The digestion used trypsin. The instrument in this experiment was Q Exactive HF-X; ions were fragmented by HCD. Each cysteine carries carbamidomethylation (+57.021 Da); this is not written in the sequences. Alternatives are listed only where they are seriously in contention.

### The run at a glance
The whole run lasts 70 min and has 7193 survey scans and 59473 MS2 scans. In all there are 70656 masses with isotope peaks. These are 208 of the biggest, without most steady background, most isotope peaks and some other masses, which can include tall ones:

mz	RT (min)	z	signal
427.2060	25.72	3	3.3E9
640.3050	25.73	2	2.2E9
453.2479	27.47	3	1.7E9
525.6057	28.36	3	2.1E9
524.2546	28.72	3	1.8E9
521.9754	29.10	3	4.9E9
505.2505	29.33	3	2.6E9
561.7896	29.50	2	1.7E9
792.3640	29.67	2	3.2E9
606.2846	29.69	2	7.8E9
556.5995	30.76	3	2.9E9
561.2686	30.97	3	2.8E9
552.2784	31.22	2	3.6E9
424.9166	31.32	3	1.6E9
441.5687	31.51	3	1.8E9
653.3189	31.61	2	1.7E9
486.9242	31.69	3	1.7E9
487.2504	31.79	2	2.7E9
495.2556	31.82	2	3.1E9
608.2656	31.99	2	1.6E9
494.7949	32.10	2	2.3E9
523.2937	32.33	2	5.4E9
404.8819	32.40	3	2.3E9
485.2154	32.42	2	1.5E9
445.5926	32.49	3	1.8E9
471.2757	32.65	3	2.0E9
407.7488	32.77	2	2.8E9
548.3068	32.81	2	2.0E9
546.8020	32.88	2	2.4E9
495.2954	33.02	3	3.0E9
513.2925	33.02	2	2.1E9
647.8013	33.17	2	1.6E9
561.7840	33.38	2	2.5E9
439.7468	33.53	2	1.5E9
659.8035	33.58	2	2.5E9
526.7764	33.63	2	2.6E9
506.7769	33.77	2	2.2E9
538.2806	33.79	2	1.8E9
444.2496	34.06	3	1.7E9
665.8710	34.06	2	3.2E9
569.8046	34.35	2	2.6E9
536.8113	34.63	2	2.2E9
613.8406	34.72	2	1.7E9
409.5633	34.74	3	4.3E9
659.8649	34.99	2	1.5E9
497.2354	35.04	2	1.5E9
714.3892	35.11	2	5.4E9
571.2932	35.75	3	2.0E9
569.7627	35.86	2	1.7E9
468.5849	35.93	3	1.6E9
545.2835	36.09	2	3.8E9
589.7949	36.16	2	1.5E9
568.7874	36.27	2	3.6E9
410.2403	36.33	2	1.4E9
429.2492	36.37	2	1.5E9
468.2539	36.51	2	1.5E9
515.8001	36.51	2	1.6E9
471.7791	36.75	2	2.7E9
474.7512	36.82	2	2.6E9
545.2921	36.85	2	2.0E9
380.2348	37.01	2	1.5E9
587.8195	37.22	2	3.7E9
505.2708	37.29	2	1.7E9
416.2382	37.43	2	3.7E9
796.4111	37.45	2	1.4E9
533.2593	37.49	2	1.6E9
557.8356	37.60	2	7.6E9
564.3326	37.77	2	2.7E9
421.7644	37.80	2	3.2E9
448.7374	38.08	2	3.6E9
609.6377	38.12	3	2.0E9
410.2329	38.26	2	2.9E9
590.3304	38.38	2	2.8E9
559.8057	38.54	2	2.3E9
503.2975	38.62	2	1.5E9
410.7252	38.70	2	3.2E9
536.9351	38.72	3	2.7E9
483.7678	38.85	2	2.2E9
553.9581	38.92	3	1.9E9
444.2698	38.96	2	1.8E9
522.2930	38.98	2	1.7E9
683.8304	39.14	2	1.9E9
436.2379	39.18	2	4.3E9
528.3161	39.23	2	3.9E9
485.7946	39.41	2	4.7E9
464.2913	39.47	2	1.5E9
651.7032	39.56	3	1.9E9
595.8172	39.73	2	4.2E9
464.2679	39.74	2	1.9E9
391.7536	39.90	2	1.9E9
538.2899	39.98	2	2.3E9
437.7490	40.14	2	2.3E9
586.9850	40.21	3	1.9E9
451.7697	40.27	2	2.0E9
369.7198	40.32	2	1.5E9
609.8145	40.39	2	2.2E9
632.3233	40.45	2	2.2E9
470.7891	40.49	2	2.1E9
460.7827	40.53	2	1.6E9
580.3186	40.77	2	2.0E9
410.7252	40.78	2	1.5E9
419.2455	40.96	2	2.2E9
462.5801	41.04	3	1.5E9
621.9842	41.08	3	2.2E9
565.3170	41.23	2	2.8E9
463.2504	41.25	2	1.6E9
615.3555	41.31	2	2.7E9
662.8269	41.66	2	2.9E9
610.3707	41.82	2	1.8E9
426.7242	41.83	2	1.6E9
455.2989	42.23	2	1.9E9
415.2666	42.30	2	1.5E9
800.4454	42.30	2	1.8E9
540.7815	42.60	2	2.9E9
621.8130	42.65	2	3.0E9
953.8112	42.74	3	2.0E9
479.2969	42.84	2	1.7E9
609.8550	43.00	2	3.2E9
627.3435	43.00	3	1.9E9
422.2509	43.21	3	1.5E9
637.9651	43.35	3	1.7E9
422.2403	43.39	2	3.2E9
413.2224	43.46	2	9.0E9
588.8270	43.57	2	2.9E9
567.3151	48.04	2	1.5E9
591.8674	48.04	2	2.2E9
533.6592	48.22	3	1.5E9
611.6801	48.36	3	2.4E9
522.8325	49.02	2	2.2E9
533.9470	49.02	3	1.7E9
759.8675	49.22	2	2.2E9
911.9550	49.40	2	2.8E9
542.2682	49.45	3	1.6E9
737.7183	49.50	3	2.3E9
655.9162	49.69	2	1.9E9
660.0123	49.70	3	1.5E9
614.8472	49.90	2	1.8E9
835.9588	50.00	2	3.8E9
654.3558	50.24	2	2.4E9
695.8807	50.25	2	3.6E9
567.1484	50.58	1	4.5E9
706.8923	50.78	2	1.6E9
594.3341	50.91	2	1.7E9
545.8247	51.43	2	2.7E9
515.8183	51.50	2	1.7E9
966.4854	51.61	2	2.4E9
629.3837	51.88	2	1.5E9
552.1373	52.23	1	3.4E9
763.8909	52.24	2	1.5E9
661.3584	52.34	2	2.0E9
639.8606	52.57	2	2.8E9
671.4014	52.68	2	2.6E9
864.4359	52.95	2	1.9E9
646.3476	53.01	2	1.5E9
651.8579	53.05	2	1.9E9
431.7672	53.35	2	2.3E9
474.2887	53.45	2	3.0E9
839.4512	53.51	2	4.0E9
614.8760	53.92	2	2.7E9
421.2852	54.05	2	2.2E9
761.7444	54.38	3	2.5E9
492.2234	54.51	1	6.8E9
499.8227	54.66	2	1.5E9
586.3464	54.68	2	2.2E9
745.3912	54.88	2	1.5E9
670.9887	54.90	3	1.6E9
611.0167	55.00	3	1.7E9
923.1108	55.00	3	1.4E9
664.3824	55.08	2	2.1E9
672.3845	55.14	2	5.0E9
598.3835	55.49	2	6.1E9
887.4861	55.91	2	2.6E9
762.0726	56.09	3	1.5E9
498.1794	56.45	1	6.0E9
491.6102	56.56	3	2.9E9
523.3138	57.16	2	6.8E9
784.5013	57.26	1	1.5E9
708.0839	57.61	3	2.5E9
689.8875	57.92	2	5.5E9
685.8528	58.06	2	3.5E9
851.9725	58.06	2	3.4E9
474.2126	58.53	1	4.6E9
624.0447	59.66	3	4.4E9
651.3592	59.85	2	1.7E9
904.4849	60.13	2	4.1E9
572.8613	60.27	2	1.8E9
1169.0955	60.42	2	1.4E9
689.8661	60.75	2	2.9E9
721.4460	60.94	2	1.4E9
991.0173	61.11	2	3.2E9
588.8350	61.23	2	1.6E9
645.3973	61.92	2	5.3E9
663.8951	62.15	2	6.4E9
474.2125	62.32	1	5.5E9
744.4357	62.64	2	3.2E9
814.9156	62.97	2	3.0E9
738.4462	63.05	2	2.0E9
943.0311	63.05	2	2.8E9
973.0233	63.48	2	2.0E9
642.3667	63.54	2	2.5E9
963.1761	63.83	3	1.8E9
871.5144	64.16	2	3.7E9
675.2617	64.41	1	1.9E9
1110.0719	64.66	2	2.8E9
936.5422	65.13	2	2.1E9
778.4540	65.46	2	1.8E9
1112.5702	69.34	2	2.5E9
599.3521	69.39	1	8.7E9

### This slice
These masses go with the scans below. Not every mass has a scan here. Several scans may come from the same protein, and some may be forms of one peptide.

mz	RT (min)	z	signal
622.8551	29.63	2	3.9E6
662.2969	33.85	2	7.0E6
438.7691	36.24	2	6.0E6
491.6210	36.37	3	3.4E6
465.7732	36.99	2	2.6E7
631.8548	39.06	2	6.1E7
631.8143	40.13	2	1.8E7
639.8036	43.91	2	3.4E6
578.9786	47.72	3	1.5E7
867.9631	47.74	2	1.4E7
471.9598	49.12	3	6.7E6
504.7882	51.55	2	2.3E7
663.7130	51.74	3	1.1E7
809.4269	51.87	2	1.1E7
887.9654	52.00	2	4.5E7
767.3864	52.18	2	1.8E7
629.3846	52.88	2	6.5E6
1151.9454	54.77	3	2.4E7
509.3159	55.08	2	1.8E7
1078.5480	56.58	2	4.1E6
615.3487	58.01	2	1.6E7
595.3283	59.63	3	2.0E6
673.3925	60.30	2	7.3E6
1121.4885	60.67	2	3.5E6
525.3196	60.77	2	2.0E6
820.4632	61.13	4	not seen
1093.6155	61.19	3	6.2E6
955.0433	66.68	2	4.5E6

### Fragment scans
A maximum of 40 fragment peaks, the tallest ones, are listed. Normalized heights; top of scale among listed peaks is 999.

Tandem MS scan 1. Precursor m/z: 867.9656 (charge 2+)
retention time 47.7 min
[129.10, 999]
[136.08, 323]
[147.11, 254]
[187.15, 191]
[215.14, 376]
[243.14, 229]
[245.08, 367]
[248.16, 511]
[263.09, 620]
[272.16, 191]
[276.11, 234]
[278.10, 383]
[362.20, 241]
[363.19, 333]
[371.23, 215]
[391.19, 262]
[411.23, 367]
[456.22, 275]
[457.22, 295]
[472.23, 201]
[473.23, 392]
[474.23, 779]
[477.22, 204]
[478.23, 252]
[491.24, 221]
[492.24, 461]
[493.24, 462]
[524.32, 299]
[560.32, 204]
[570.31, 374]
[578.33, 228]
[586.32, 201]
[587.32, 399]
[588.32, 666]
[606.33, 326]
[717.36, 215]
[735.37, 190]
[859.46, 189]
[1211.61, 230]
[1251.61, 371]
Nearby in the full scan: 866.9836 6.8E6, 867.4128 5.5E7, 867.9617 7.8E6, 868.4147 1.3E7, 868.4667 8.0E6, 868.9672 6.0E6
What each peak is:
- y1-H2O, 129.10
- imm Y, 136.08
- y1, 147.11
- y2, 248.16
- b3, 371.23
- y3, 411.23
- internal DIYT, 493.24
- y4, 524.32
- b12-H2O^2, 735.37
- precursor-NH3^2, 859.46
- b10, 1211.61
- y10, 1251.61
Assignment: KLEITNAYYDIYTK
Estimated confidence: 0.90
Not ruled out: -

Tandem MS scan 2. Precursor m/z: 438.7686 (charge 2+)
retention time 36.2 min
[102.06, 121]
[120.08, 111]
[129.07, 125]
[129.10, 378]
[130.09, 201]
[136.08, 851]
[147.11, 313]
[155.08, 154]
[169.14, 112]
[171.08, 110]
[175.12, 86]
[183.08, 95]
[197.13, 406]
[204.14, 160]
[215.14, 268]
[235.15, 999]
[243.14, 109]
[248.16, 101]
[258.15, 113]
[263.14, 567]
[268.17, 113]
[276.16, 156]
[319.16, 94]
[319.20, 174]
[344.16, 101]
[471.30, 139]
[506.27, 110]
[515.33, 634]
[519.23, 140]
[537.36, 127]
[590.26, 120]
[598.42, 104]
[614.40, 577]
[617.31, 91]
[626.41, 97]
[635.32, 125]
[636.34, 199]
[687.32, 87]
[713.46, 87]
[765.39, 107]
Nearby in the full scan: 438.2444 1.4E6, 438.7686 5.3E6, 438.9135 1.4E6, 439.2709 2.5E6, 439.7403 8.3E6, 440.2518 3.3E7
What each peak is:
- y1-H2O, 129.10
- y1-NH3, 130.09
- imm Y, 136.08
- y1, 147.11
- internal VP-CO, 169.14
- internal VP, 197.13
- a2, 235.15
- y2, 248.16
- b2, 263.14
- internal PVA, 268.17
- y3, 319.20
- y5, 515.33
- y6, 614.40
- y7, 713.46
Assignment: YVVPVATK
Estimated confidence: 0.99
Not ruled out: -

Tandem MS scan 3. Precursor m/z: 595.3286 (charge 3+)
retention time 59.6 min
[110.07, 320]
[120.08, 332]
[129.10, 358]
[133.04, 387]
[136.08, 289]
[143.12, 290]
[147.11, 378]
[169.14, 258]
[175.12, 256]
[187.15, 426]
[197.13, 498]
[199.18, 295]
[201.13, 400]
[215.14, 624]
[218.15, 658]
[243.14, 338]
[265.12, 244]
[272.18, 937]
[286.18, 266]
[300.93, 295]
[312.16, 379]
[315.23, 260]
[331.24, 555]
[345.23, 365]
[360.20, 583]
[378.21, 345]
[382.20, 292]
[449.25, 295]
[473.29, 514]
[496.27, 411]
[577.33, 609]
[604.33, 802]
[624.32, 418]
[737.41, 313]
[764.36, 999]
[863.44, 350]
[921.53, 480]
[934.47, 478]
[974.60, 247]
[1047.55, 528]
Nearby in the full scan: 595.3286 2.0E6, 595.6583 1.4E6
What each peak is:
- imm H, 110.07
- imm C(cam), 133.04
- y1, 175.12
- a2, 215.14
- b2, 243.14
- y3, 345.23
- internal MLH, 382.20
- y4, 473.29
- y5, 604.33
- b5, 624.32
- b6, 737.41
- y6, 764.36
- y7, 863.44
- b8, 921.53
- y8, 934.47
- y9, 1047.55
Assignment: IEMLHILAVCMQGIR
Estimated confidence: 0.99
Not ruled out: -

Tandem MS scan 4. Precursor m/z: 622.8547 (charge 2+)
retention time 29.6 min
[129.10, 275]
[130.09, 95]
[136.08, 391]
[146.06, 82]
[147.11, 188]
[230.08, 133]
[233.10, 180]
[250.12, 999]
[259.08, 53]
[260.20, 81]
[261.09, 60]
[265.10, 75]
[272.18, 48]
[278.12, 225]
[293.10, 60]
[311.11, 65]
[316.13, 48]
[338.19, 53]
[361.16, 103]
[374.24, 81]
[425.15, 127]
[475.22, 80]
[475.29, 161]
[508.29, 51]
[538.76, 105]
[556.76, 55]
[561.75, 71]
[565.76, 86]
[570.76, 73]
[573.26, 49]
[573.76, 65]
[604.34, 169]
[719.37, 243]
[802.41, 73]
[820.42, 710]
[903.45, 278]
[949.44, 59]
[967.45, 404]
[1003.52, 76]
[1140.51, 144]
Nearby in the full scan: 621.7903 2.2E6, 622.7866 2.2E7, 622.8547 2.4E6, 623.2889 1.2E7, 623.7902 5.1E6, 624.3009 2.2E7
What each peak is:
- y1-NH3, 130.09
- y1, 147.11
- y9, 1003.52
Assignment: KLVSDQNALEK
Estimated confidence: 0.60
Not ruled out: -

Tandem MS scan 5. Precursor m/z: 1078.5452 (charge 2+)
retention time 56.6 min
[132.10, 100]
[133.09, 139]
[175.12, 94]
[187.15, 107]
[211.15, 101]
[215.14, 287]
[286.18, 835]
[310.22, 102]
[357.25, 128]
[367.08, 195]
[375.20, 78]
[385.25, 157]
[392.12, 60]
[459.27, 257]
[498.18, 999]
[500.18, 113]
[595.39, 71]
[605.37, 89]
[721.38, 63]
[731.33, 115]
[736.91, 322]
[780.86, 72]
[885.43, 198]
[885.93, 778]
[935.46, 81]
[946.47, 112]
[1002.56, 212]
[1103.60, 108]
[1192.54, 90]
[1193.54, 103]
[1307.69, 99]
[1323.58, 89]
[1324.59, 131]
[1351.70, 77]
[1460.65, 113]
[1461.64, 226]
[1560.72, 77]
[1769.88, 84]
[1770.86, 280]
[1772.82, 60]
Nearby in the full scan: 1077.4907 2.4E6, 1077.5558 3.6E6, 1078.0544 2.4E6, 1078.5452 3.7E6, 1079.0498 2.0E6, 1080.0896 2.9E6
What each peak is:
- y1, 175.12
- a2, 187.15
- b2, 215.14
- b3, 286.18
- internal VPI, 310.22
- a4, 357.25
- b4, 385.25
- b6, 595.39
- y14^2, 780.86
- y16^2, 885.93
- y17^2, 935.46
Assignment: TLAVPIVHMMDTAAEDGN(+0.98)IR picked at isotope +1
Estimated confidence: 0.45
Not ruled out: TLAVPIVHMMDTAAEDGNIR picked at isotope +2 (0.40)
A deamidated peptide is hard to tell from a heavier isotope of the unmodified one.

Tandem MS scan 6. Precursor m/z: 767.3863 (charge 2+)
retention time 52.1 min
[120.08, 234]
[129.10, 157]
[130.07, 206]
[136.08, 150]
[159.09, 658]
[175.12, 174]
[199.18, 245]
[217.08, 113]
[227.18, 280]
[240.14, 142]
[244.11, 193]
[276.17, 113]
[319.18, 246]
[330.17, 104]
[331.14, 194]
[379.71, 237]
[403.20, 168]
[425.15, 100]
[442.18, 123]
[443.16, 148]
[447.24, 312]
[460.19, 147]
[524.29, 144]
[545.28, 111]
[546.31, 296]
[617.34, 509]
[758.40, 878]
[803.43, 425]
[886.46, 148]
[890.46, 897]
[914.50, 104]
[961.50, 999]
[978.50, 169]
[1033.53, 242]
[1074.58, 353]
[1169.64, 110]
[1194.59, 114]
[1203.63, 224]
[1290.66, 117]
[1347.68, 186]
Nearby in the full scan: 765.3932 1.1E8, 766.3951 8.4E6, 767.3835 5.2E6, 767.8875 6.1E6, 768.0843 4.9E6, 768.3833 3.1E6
What each peak is:
- imm W, 159.09
- y1, 175.12
- internal SE, 217.08
- b2, 244.11
- y3, 319.18
- internal SEL, 330.17
- b3, 331.14
- b4-H2O, 442.18
- y4, 447.24
- b4, 460.19
- y5, 546.31
- y6, 617.34
- y7, 803.43
- y8, 890.46
- y9, 961.50
- y10, 1074.58
- y11, 1203.63
- y12, 1290.66
- y13, 1347.68
Assignment: WGSELASWAVQGSR
Estimated confidence: 0.99
Not ruled out: -

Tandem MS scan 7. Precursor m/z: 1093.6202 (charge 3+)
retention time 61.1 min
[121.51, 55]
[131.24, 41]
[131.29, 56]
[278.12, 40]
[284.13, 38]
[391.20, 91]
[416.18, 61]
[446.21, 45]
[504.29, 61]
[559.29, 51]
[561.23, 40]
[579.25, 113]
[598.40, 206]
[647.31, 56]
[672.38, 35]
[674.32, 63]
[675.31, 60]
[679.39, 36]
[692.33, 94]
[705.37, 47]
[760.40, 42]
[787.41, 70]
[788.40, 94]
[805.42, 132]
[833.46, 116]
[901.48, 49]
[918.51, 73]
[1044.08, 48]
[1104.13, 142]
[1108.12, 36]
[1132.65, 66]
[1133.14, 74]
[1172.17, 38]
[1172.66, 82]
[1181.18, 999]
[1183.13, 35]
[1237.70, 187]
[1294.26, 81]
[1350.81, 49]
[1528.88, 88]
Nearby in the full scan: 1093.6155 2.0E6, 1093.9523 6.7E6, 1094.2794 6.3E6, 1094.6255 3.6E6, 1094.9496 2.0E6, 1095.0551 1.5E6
What each peak is:
- internal NY, 278.12
- b3-H2O, 284.13
- internal NYL, 391.20
- b4, 416.18
- internal NYLL, 504.29
- b5-H2O, 561.23
- b5, 579.25
- y5, 598.40
- b6-H2O, 674.32
- b6-NH3, 675.31
- internal PPNELK, 679.39
- b6, 692.33
- b7-H2O, 787.41
- b7-NH3, 788.40
- b7, 805.42
- b8-NH3, 901.48
- b8, 918.51
- y19^2, 1104.13
- y20^2, 1132.65
- y21-H2O^2, 1172.17
- y21-NH3^2, 1172.66
- y21^2, 1181.18
- y22^2, 1237.70
- y23^2, 1294.26
- y24^2, 1350.81
- y13, 1528.88
Assignment: DSVNYLLLPGPPNELKPMFLNEAKPLLQK
Estimated confidence: 0.90
Not ruled out: -

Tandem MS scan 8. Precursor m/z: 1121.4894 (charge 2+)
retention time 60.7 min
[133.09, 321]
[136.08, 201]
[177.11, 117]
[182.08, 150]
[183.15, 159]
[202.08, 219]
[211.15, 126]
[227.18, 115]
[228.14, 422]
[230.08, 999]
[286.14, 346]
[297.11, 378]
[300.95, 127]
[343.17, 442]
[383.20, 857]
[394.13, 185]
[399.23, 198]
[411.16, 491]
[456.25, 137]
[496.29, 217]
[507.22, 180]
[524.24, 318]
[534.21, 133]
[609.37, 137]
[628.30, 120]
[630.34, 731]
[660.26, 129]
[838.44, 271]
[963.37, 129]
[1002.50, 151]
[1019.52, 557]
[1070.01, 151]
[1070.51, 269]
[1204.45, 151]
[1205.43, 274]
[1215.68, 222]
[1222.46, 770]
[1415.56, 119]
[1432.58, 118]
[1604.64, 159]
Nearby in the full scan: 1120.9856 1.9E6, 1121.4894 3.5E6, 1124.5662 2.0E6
What each peak is:
- imm Y, 136.08
- y1, 182.08
- internal GGS, 202.08
- internal LGD, 286.14
- y2, 297.11
- internal LND, 343.17
- internal GDPL, 383.20
- y3-NH3, 394.13
- internal LGDI, 399.23
- y3, 411.16
- internal DILN, 456.25
- y4-NH3, 507.22
- y4, 524.24
- b6, 534.21
- internal PLGDIL, 609.37
- b12, 963.37
- y9-NH3, 1002.50
- y9, 1019.52
- b15-H2O, 1204.45
- b15-NH3, 1205.43
- b15, 1222.46
- b17-NH3, 1415.56
- b17, 1432.58
- b19, 1604.64
Assignment: MGGSSNGGGGSNSGDPLGDILNDY picked at isotope +1
Estimated confidence: 0.90
Not ruled out: -

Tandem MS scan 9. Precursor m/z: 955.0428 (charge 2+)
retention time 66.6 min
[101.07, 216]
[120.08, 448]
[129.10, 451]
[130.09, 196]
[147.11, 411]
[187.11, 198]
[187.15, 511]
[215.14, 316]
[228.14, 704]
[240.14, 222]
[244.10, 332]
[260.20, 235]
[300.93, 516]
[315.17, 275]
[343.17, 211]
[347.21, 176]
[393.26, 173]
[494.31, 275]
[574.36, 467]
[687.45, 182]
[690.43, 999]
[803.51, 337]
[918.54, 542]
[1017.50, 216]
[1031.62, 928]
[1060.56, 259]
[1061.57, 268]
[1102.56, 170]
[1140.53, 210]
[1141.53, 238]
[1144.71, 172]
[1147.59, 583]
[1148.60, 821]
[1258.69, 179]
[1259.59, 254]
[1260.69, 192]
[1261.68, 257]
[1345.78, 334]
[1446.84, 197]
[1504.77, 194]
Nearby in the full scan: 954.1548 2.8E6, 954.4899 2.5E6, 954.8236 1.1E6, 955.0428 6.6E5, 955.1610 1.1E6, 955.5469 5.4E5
What each peak is:
- imm F, 120.08
- y1-H2O, 129.10
- y1-NH3, 130.09
- y1, 147.11
- b3, 228.14
- internal SNI, 315.17
- y3, 393.26
- y4, 494.31
- y6, 690.43
- y7, 803.51
- y8, 918.54
- y9, 1031.62
- y10, 1144.71
- y12, 1345.78
- y13, 1446.84
Assignment: GGIFSTSNIIDLPVTFVK picked at isotope +1
Estimated confidence: 0.99
Not ruled out: -

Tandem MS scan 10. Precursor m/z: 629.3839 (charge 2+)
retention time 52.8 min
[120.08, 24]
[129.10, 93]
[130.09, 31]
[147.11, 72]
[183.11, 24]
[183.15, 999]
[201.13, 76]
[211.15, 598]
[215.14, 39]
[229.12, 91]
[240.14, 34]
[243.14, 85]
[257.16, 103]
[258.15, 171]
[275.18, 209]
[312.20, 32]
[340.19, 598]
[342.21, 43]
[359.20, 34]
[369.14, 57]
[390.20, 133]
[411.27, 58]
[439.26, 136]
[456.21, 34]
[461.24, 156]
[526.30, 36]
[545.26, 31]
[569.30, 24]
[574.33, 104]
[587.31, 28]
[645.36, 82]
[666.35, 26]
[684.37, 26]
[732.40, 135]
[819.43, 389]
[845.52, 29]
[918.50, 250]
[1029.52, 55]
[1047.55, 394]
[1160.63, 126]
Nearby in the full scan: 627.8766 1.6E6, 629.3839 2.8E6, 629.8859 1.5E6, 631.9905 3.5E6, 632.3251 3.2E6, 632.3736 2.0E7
What each peak is:
- y1-NH3, 130.09
- y1, 147.11
- a2, 201.13
- b2, 229.12
- b3, 342.21
- y9, 845.52
Assignment: VELASAVGTLVAK
Estimated confidence: 0.90
Not ruled out: -

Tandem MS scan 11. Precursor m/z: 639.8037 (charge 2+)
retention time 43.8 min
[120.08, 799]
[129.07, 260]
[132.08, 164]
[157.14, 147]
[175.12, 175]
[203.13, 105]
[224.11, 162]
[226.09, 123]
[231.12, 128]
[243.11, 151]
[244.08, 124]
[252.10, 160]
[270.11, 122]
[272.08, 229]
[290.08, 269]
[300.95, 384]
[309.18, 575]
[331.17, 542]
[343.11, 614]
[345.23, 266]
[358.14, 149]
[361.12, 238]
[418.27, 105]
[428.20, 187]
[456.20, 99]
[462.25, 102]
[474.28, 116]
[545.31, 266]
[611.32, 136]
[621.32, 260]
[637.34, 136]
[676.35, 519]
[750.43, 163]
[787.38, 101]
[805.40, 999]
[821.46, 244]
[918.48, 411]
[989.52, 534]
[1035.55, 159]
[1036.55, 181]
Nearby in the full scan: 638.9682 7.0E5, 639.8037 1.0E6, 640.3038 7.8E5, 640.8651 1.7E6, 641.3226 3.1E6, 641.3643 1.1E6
What each peak is:
- y1, 175.12
- b2-H2O, 272.08
- b2, 290.08
- b3-H2O, 343.11
- y3, 345.23
- b3, 361.12
- b4-H2O, 456.20
- y4, 474.28
- y5, 545.31
- y6, 676.35
- y7-H2O, 787.38
- y7, 805.40
- y8, 918.48
- y9, 989.52
Assignment: ECAIEMAEGIR
Estimated confidence: 0.99
Not ruled out: -

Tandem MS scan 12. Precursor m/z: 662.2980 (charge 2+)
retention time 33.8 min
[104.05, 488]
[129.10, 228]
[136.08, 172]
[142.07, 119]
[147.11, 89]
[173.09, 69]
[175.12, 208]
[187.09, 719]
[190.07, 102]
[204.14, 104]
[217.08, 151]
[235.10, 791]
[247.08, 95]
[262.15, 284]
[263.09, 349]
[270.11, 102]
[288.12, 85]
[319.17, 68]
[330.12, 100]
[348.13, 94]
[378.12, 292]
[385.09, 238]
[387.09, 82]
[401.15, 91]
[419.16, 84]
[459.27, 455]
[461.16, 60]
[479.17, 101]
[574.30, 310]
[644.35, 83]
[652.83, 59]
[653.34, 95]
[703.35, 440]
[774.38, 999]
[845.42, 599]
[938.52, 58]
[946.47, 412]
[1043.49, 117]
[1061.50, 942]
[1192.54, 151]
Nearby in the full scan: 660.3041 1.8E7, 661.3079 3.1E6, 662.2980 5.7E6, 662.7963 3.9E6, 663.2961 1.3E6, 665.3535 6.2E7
What each peak is:
- imm M, 104.05
- internal TA, 173.09
- y1, 175.12
- internal DT, 217.08
- a2, 235.10
- internal MD, 247.08
- b2, 263.09
- internal DTA-H2O, 270.11
- internal DTA, 288.12
- internal MDT-H2O, 330.12
- internal MDT, 348.13
- b3, 378.12
- internal MDTA, 419.16
- y4, 459.27
- b4-H2O, 461.16
- b4, 479.17
- y5, 574.30
- y6, 703.35
- y7, 774.38
- y8, 845.42
- y9, 946.47
- y10-H2O, 1043.49
- y10, 1061.50
- y11, 1192.54
Assignment: MMDTAAEDGNIR
Estimated confidence: 0.99
Not ruled out: -

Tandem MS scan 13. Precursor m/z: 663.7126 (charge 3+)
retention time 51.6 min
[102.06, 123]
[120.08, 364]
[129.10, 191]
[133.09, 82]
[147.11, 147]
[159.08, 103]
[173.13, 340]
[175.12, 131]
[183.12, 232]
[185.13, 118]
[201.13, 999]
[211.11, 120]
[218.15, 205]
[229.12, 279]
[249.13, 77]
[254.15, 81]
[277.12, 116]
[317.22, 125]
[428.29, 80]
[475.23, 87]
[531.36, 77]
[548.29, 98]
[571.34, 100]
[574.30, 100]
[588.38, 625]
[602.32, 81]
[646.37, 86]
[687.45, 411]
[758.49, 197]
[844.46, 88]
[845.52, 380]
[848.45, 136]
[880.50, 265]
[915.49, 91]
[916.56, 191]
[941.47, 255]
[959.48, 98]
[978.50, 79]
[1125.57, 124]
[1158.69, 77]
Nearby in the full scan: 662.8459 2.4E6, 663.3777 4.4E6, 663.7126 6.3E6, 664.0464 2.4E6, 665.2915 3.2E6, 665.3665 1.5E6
What each peak is:
- a1, 102.06
- y1-H2O, 129.10
- y1, 147.11
- internal AS, 159.08
- internal LA, 185.13
- a2, 201.13
- b2-H2O, 211.11
- y2, 218.15
- b2, 229.12
- y3, 317.22
- y5, 531.36
- y6, 588.38
- y7, 687.45
- y8, 758.49
- y9, 845.52
- y18^2, 880.50
- y10, 916.56
- b9-H2O, 941.47
- b9, 959.48
- y12, 1158.69
Assignment: EVSGETKVELASAVGTLVAK picked at isotope +1
Estimated confidence: 0.99
Not ruled out: -

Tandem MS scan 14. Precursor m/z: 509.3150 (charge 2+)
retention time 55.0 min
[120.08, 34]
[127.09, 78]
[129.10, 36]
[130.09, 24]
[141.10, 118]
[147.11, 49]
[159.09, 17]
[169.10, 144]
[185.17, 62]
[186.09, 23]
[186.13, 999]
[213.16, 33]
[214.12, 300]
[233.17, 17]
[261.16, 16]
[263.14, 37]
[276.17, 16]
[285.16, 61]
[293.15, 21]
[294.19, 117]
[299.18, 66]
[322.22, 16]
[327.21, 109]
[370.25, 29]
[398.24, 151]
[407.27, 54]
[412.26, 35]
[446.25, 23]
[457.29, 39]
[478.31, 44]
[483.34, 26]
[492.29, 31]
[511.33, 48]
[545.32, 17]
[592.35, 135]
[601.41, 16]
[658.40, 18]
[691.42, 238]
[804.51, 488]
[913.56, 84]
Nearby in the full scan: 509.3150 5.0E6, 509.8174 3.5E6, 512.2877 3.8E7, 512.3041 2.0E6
What each peak is:
- imm F, 120.08
- y1-H2O, 129.10
- y1-NH3, 130.09
- y1, 147.11
- internal VL-CO, 185.17
- internal NA, 186.09
- a2, 186.13
- internal VL, 213.16
- b2, 214.12
- internal LF-CO, 233.17
- internal LF, 261.16
- y2-H2O, 276.17
- internal VNA, 285.16
- y2, 294.19
- internal NAL, 299.18
- b3, 327.21
- internal LVNA, 398.24
- y3, 407.27
- internal NALF, 446.25
- y4, 478.31
- y5, 592.35
- y6, 691.42
- y7, 804.51
Assignment: NVLVNALFK
Estimated confidence: 0.99
Not ruled out: -

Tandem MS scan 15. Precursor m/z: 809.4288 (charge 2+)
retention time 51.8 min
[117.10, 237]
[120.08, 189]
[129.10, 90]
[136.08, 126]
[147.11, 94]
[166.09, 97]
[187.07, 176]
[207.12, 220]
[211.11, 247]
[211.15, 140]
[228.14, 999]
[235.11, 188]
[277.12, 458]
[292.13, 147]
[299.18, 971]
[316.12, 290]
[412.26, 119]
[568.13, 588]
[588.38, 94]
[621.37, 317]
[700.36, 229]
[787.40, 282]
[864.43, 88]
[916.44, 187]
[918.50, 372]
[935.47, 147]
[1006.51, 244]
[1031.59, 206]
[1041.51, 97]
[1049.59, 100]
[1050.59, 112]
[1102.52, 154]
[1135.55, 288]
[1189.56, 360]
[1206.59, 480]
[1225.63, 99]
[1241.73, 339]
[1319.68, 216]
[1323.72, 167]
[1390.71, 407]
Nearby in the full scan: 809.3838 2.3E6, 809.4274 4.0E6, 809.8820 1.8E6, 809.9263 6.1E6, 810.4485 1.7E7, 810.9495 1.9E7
What each peak is:
- imm F, 120.08
- y1, 166.09
- b2-NH3, 211.11
- b2, 228.14
- y2-H2O, 277.12
- b3, 299.18
- b4, 412.26
- y7, 864.43
- y8, 935.47
- y9, 1006.51
- y10, 1135.55
- y11-NH3, 1189.56
- y11, 1206.59
- y12, 1319.68
- b13, 1323.72
- y13, 1390.71
Assignment: VQALAEAARENGLEF
Estimated confidence: 0.99
Not ruled out: -

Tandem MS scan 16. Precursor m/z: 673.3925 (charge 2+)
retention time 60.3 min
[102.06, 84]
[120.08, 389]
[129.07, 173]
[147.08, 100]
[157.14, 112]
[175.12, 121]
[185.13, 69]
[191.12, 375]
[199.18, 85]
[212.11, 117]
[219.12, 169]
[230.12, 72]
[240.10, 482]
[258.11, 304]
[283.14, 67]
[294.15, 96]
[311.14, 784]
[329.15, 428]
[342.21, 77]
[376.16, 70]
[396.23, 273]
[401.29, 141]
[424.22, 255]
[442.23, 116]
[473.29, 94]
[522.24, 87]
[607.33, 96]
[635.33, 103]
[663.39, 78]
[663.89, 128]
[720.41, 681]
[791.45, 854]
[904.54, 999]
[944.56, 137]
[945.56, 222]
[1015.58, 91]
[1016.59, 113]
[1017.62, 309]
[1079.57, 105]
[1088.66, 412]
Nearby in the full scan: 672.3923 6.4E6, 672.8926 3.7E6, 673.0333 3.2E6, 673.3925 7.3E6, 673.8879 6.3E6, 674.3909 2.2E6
What each peak is:
- a1, 102.06
- imm F, 120.08
- internal AG, 129.07
- internal AI-CO, 157.14
- y1, 175.12
- internal AI, 185.13
- a2, 230.12
- b2-H2O, 240.10
- b2, 258.11
- b3-H2O, 311.14
- b3, 329.15
- internal DLI, 342.21
- y7^2, 396.23
- y3, 401.29
- b4-H2O, 424.22
- b4, 442.23
- y5, 663.39
- y6, 720.41
- y7, 791.45
- y8, 904.54
- y9, 1017.62
- y10, 1088.66
Assignment: EQAILAGFDLIR
Estimated confidence: 0.90
Not ruled out: -

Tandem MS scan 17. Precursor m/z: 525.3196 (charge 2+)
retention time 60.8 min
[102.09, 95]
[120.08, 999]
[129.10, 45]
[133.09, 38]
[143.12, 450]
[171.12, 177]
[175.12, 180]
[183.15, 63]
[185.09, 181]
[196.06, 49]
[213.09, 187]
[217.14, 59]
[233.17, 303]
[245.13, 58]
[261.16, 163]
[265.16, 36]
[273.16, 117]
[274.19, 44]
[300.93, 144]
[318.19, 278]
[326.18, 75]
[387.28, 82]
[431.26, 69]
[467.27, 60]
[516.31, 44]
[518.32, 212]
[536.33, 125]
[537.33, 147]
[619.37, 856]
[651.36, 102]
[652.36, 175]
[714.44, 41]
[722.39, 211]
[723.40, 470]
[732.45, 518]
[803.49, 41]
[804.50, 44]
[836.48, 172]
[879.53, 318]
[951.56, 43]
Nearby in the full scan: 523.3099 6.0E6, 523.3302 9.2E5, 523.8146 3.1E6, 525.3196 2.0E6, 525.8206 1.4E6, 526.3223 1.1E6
What each peak is:
- imm F, 120.08
- a2, 143.12
- b2, 171.12
- y1, 175.12
- internal LF-CO, 233.17
- internal MI, 245.13
- internal LF, 261.16
- y2, 274.19
- b3, 318.19
- y3, 387.28
- precursor-H2O^2, 516.31
- y4, 518.32
- y5, 619.37
- y6-H2O, 714.44
- y6, 732.45
- y7, 879.53
Assignment: GLFLTMIVR
Estimated confidence: 0.99
Not ruled out: -

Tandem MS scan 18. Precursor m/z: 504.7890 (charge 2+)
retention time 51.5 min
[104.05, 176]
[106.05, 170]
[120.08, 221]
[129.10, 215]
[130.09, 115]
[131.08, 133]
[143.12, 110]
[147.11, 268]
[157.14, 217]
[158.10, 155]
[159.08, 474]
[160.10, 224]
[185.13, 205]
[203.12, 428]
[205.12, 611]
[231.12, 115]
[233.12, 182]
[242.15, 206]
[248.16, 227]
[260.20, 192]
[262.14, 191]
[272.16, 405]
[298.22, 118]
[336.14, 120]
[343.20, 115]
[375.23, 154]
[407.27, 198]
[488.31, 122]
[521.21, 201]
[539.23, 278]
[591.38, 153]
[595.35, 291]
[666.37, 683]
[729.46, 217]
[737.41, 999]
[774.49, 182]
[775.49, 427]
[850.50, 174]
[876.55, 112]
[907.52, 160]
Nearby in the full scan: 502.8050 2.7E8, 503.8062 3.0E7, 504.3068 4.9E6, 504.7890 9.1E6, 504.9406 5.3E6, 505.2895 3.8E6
What each peak is:
- imm M, 104.05
- imm F, 120.08
- y1-H2O, 129.10
- y1-NH3, 130.09
- a2, 131.08
- y1, 147.11
- internal LA-CO, 157.14
- b2, 159.08
- internal LA, 185.13
- internal GLA, 242.15
- y2, 260.20
- b3, 272.16
- internal GMF, 336.14
- b4, 343.20
- y3, 407.27
- y6, 666.37
- y7, 737.41
- y8, 850.50
- y9, 907.52
Assignment: TGLAAGMFLK
Estimated confidence: 0.98
Not ruled out: -

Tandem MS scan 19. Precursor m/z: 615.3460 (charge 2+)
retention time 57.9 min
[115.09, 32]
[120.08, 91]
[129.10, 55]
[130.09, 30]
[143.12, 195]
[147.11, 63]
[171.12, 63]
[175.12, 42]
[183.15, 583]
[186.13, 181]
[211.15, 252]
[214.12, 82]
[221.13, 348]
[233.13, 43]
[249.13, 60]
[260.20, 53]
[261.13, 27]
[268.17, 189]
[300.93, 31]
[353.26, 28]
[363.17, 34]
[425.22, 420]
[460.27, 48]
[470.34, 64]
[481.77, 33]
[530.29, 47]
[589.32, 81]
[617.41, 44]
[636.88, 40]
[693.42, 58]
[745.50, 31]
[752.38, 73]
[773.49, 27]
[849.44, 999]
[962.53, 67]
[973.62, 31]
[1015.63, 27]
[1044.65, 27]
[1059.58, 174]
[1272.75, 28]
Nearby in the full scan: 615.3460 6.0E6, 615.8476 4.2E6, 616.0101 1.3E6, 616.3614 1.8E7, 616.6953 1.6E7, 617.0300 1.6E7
What each peak is:
- a2, 143.12
- b2, 171.12
- y1, 175.12
- internal LP-CO, 183.15
- internal LP, 211.15
- internal PY-CO, 233.13
- internal PY, 261.13
- b3, 268.17
- y6^2, 425.22
- y3, 460.27
- y7^2, 481.77
- y8^2, 530.29
- y4, 589.32
- y5, 752.38
- y6, 849.44
- y7, 962.53
- y8, 1059.58
Assignment: GLPLPYEWVR
Estimated confidence: 0.99
Not ruled out: -

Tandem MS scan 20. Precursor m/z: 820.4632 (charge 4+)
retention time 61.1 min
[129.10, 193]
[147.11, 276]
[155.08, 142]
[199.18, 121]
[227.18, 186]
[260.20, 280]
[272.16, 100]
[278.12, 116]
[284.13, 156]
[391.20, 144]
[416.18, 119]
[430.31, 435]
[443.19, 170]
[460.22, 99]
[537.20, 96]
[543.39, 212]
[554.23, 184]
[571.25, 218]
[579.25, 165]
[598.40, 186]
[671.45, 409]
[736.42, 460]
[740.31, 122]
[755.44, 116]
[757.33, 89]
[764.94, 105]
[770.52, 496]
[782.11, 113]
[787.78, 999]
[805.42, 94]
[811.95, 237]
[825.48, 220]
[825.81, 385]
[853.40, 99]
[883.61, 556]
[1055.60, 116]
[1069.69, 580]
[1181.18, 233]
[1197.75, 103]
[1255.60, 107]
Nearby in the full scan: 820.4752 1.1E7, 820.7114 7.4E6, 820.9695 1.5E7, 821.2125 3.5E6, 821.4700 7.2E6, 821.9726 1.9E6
Same neutral mass as scan 7, at another charge and at about the same time. The peaks in common include that scan's b4, b5, b7, y5 and y21^2.
What each peak is:
- y1-H2O, 129.10
- y1, 147.11
- b3-H2O, 284.13
- internal NYL, 391.20
- b4, 416.18
- b5, 579.25
- y5, 598.40
- y19^3, 736.42
- y20^3, 755.44
- y13^2, 764.94
- y21^3, 787.78
- b7, 805.42
- y22^3, 825.48
- y22^3 13C, 825.81
- y18^2, 1055.60
- y21^2, 1181.18
Assignment: DSVNYLLLPGPPNELKPMFLNEAKPLLQK
Estimated confidence: 0.90
Not ruled out: -
Likely co-fragmented peptide: VDNNQWLVQIGILK, charge 2, m/z 820.48; its peaks: y2 260.20, y4 430.31, b4 443.19, y5 543.39, b5 571.25, y6 671.45, b6 757.33, y7 770.52, y8 883.61, y9 1069.69, y10 1197.75

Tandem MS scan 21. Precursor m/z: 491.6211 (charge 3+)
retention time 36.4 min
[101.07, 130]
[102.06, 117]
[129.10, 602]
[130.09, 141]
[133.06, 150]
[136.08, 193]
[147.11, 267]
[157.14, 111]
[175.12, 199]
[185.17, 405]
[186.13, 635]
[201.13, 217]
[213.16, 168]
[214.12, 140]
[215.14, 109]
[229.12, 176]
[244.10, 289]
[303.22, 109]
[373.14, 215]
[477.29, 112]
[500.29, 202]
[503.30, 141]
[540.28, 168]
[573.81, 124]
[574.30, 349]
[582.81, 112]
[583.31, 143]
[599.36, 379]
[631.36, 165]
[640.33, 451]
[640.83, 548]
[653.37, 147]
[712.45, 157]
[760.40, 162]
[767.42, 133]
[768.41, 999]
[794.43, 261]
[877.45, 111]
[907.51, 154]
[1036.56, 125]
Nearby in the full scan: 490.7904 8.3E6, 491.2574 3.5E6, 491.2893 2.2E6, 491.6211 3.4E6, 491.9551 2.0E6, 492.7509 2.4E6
What each peak is:
- imm Q, 101.07
- imm E, 102.06
- y1, 175.12
- y2, 303.22
- b4, 500.29
- y4, 503.30
- b5, 599.36
- y5, 631.36
- b6, 712.45
- y6, 760.40
Assignment: RLETVLEQAEKR picked at isotope +1
Estimated confidence: 0.99
Not ruled out: -

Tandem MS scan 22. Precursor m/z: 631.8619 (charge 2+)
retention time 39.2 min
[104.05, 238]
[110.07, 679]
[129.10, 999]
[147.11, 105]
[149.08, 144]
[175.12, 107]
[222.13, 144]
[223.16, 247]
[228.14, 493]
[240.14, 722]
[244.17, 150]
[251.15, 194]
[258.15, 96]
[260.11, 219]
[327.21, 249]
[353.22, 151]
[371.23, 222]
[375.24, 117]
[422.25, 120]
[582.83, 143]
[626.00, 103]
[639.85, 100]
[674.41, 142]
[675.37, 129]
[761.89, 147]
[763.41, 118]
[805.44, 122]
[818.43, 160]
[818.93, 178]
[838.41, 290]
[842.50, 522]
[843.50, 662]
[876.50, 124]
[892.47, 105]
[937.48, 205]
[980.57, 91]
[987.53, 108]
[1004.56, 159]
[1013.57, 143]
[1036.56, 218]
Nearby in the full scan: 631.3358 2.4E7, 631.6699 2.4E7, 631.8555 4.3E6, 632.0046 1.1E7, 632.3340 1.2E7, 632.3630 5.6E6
What each peak is: -
Assignment: unknown

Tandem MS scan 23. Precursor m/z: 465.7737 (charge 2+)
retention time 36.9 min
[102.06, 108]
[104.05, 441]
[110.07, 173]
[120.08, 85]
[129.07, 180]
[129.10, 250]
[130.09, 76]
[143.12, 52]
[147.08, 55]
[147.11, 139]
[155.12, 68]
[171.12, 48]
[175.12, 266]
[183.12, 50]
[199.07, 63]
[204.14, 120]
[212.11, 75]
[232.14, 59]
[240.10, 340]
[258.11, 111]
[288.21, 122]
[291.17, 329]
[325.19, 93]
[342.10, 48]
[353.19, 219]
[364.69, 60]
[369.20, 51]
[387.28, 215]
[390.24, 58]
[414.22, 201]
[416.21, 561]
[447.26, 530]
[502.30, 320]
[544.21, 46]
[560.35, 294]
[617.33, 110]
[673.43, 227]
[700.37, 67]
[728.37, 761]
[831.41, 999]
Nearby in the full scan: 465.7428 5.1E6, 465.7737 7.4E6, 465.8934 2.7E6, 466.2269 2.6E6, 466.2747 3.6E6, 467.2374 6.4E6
What each peak is:
- a1, 102.06
- y1-H2O, 129.10
- y1-NH3, 130.09
- y1, 147.11
- y2, 204.14
- b2-H2O, 240.10
- b2, 258.11
- y3, 291.17
- b3-H2O, 353.19
- y4, 390.24
- y5, 447.26
- y6, 560.35
- y7, 673.43
Assignment: EQLLGVSGK
Estimated confidence: 0.99
Not ruled out: -

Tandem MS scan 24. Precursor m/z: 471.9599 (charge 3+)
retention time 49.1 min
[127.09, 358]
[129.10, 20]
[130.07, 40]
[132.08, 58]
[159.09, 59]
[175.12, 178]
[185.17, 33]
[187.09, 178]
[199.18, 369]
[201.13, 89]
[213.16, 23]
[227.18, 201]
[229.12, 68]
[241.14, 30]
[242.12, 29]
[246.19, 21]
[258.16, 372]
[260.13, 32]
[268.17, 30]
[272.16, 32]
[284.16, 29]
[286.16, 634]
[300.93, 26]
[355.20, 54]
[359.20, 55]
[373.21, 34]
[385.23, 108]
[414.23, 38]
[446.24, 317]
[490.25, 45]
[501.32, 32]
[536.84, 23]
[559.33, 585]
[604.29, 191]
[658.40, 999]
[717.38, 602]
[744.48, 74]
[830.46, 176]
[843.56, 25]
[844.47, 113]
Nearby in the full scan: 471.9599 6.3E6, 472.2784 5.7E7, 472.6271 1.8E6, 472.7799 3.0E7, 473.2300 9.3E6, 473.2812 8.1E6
What each peak is:
- y1, 175.12
- a2, 201.13
- b2, 229.12
- y10^2, 501.32
- y7, 744.48
- y8, 843.56
Assignment: VELASAVGTLVAKR
Estimated confidence: 0.90
Not ruled out: -

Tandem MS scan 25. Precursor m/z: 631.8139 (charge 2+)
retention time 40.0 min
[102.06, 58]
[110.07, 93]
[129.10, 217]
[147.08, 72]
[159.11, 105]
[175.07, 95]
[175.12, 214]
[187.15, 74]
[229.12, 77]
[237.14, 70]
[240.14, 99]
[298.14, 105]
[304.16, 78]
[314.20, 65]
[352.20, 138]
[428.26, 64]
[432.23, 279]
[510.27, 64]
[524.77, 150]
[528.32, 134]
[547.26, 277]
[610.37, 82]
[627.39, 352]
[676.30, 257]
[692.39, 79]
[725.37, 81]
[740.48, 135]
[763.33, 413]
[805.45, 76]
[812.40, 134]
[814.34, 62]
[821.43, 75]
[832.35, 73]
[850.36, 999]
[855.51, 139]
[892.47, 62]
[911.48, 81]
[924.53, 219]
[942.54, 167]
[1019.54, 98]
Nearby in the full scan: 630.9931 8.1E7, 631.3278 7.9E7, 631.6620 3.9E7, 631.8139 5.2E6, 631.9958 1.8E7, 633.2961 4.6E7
What each peak is:
- a1, 102.06
- y1, 175.12
- y9^2, 510.27
- y6, 692.39
- y7, 821.43
- y9, 1019.54
Assignment: ENPTESLMVSR
Estimated confidence: 0.90
Not ruled out: -
Likely co-fragmented peptide: KALNTVIDSVSSEDQER, charge 3, m/z 630.99; its peaks: y2 304.16, y3 432.23, b5 528.32, y4 547.26, b6 627.39, y5 676.30, b7 740.48, y6 763.33, y7 850.36, b8 855.51, b9 942.54

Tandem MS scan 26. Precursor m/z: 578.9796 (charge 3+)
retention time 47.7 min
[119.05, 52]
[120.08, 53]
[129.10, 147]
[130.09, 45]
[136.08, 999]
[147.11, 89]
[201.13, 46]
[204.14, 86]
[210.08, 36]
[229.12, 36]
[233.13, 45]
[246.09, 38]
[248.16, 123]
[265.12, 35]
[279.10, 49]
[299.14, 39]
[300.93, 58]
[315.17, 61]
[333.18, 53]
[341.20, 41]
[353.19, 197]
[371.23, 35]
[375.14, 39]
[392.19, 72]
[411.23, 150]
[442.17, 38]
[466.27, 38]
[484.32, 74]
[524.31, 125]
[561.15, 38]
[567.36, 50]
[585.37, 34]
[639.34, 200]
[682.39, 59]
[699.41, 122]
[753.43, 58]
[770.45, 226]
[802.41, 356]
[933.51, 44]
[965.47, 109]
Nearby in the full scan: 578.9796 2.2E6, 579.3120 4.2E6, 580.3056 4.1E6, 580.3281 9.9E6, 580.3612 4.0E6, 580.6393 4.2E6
Same neutral mass as scan 1, at another charge and at about the same time. Recurring here: scan 1's b3, y1, y2, y3 and y4.
What each peak is:
- y1-H2O, 129.10
- y1-NH3, 130.09
- imm Y, 136.08
- y1, 147.11
- internal DI-CO, 201.13
- internal DI, 229.12
- y2, 248.16
- internal YT, 265.12
- internal YD, 279.10
- b6-H2O^2, 341.20
- b3, 371.23
- internal YDI, 392.19
- y3, 411.23
- internal YYD, 442.17
- b4, 484.32
- y4, 524.31
- b5-H2O, 567.36
- b5, 585.37
- y5, 639.34
- b6-NH3, 682.39
- b6, 699.41
- b7-NH3, 753.43
- b7, 770.45
- y6, 802.41
- b8, 933.51
- y7, 965.47
Assignment: KLEITNAYYDIYTK
Estimated confidence: 0.99
Not ruled out: -

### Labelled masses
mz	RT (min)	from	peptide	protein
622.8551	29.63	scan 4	KLVSDQNALEK (uncertain)	cinA, if the peptide is right
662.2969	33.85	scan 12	MMDTAAEDGNIR	PTS mannose/fructose/sorbose transporter subunit IIC (A0A2R8A4D0)
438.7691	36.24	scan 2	YVVPVATK	Permease IIC component (A0A2R7ZYT5)
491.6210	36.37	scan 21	RLETVLEQAEKR picked at isotope +1	cinA
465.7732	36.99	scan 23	EQLLGVSGK	cinA
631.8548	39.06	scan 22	unlabelled	-
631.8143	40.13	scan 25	ENPTESLMVSR	cinA
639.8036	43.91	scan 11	ECAIEMAEGIR	cinA
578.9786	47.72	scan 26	KLEITNAYYDIYTK	Uncharacterized protein (A0A7Z8G6F3)
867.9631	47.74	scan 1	KLEITNAYYDIYTK	Uncharacterized protein (A0A7Z8G6F3)
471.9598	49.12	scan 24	VELASAVGTLVAKR	rplR
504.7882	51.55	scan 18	TGLAAGMFLK	cinA
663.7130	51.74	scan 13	EVSGETKVELASAVGTLVAK picked at isotope +1	rplR
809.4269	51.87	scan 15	VQALAEAARENGLEF	rplR
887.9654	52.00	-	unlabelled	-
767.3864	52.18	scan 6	WGSELASWAVQGSR	Uncharacterized protein (A0A7Z8G6F3)
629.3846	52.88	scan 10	VELASAVGTLVAK	rplR
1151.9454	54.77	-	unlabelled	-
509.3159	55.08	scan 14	NVLVNALFK	Uncharacterized protein (A0A7Z8G6F3)
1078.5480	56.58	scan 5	TLAVPIVHMMDTAAEDGN(+0.98)IR picked at isotope +1 (uncertain)	PTS mannose/fructose/sorbose transporter subunit IIC (A0A2R8A4D0)
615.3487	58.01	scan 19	GLPLPYEWVR	Permease IIC component (A0A2R7ZYT5)
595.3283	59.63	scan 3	IEMLHILAVCMQGIR	PTS mannose/fructose/sorbose transporter subunit IIC (A0A2R8A4D0)
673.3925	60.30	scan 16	EQAILAGFDLIR	cinA
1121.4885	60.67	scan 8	MGGSSNGGGGSNSGDPLGDILNDY picked at isotope +1	PTS mannose/fructose/sorbose transporter subunit IIC (A0A2R8A4D0)
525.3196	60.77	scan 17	GLFLTMIVR	PTS mannose/fructose/sorbose transporter subunit IIC (A0A2R8A4D0)
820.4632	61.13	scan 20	DSVNYLLLPGPPNELKPMFLNEAKPLLQK	cinA
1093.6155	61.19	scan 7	DSVNYLLLPGPPNELKPMFLNEAKPLLQK	cinA
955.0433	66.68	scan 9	GGIFSTSNIIDLPVTFVK picked at isotope +1	Uncharacterized protein (A0A7Z8G6F3)

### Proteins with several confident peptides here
- Scans 1, 6, 9, 14 and 26: 4 peptides of Uncharacterized protein (CKN69_04180, A0A7Z8G6F3). These scans cover residues 71-84, 243-260, 414-422 and 479-492 of its 501 residues.
- Scans 2 and 19: 2 peptides of Permease IIC component (CKN69_01850, A0A2R7ZYT5). These scans cover residues 11-18 and 309-318 of its 465 residues.
- Scans 3, 5, 8, 12 and 17: 5 peptides of PTS mannose/fructose/sorbose transporter subunit IIC (CKN69_02935, A0A2R8A4D0). These scans cover residues 107-135, 137-151 and 244-267 of its 267 residues.
- Scans 7, 11, 16, 18, 20, 21, 23 and 25: 7 peptides of Putative competence-damage inducible protein (cinA, A0A7Z8G3Z2). These scans cover residues 48-59, 131-140, 142-181, 313-321, 332-342 and 397-408 of its 420 residues. Scan 4 may belong here too.
- Scans 10, 13, 15 and 24: 4 peptides of Large ribosomal subunit protein uL18 (rplR, A0A2R7ZTX5). These scans cover residues 62-82 and 104-118 of its 118 residues.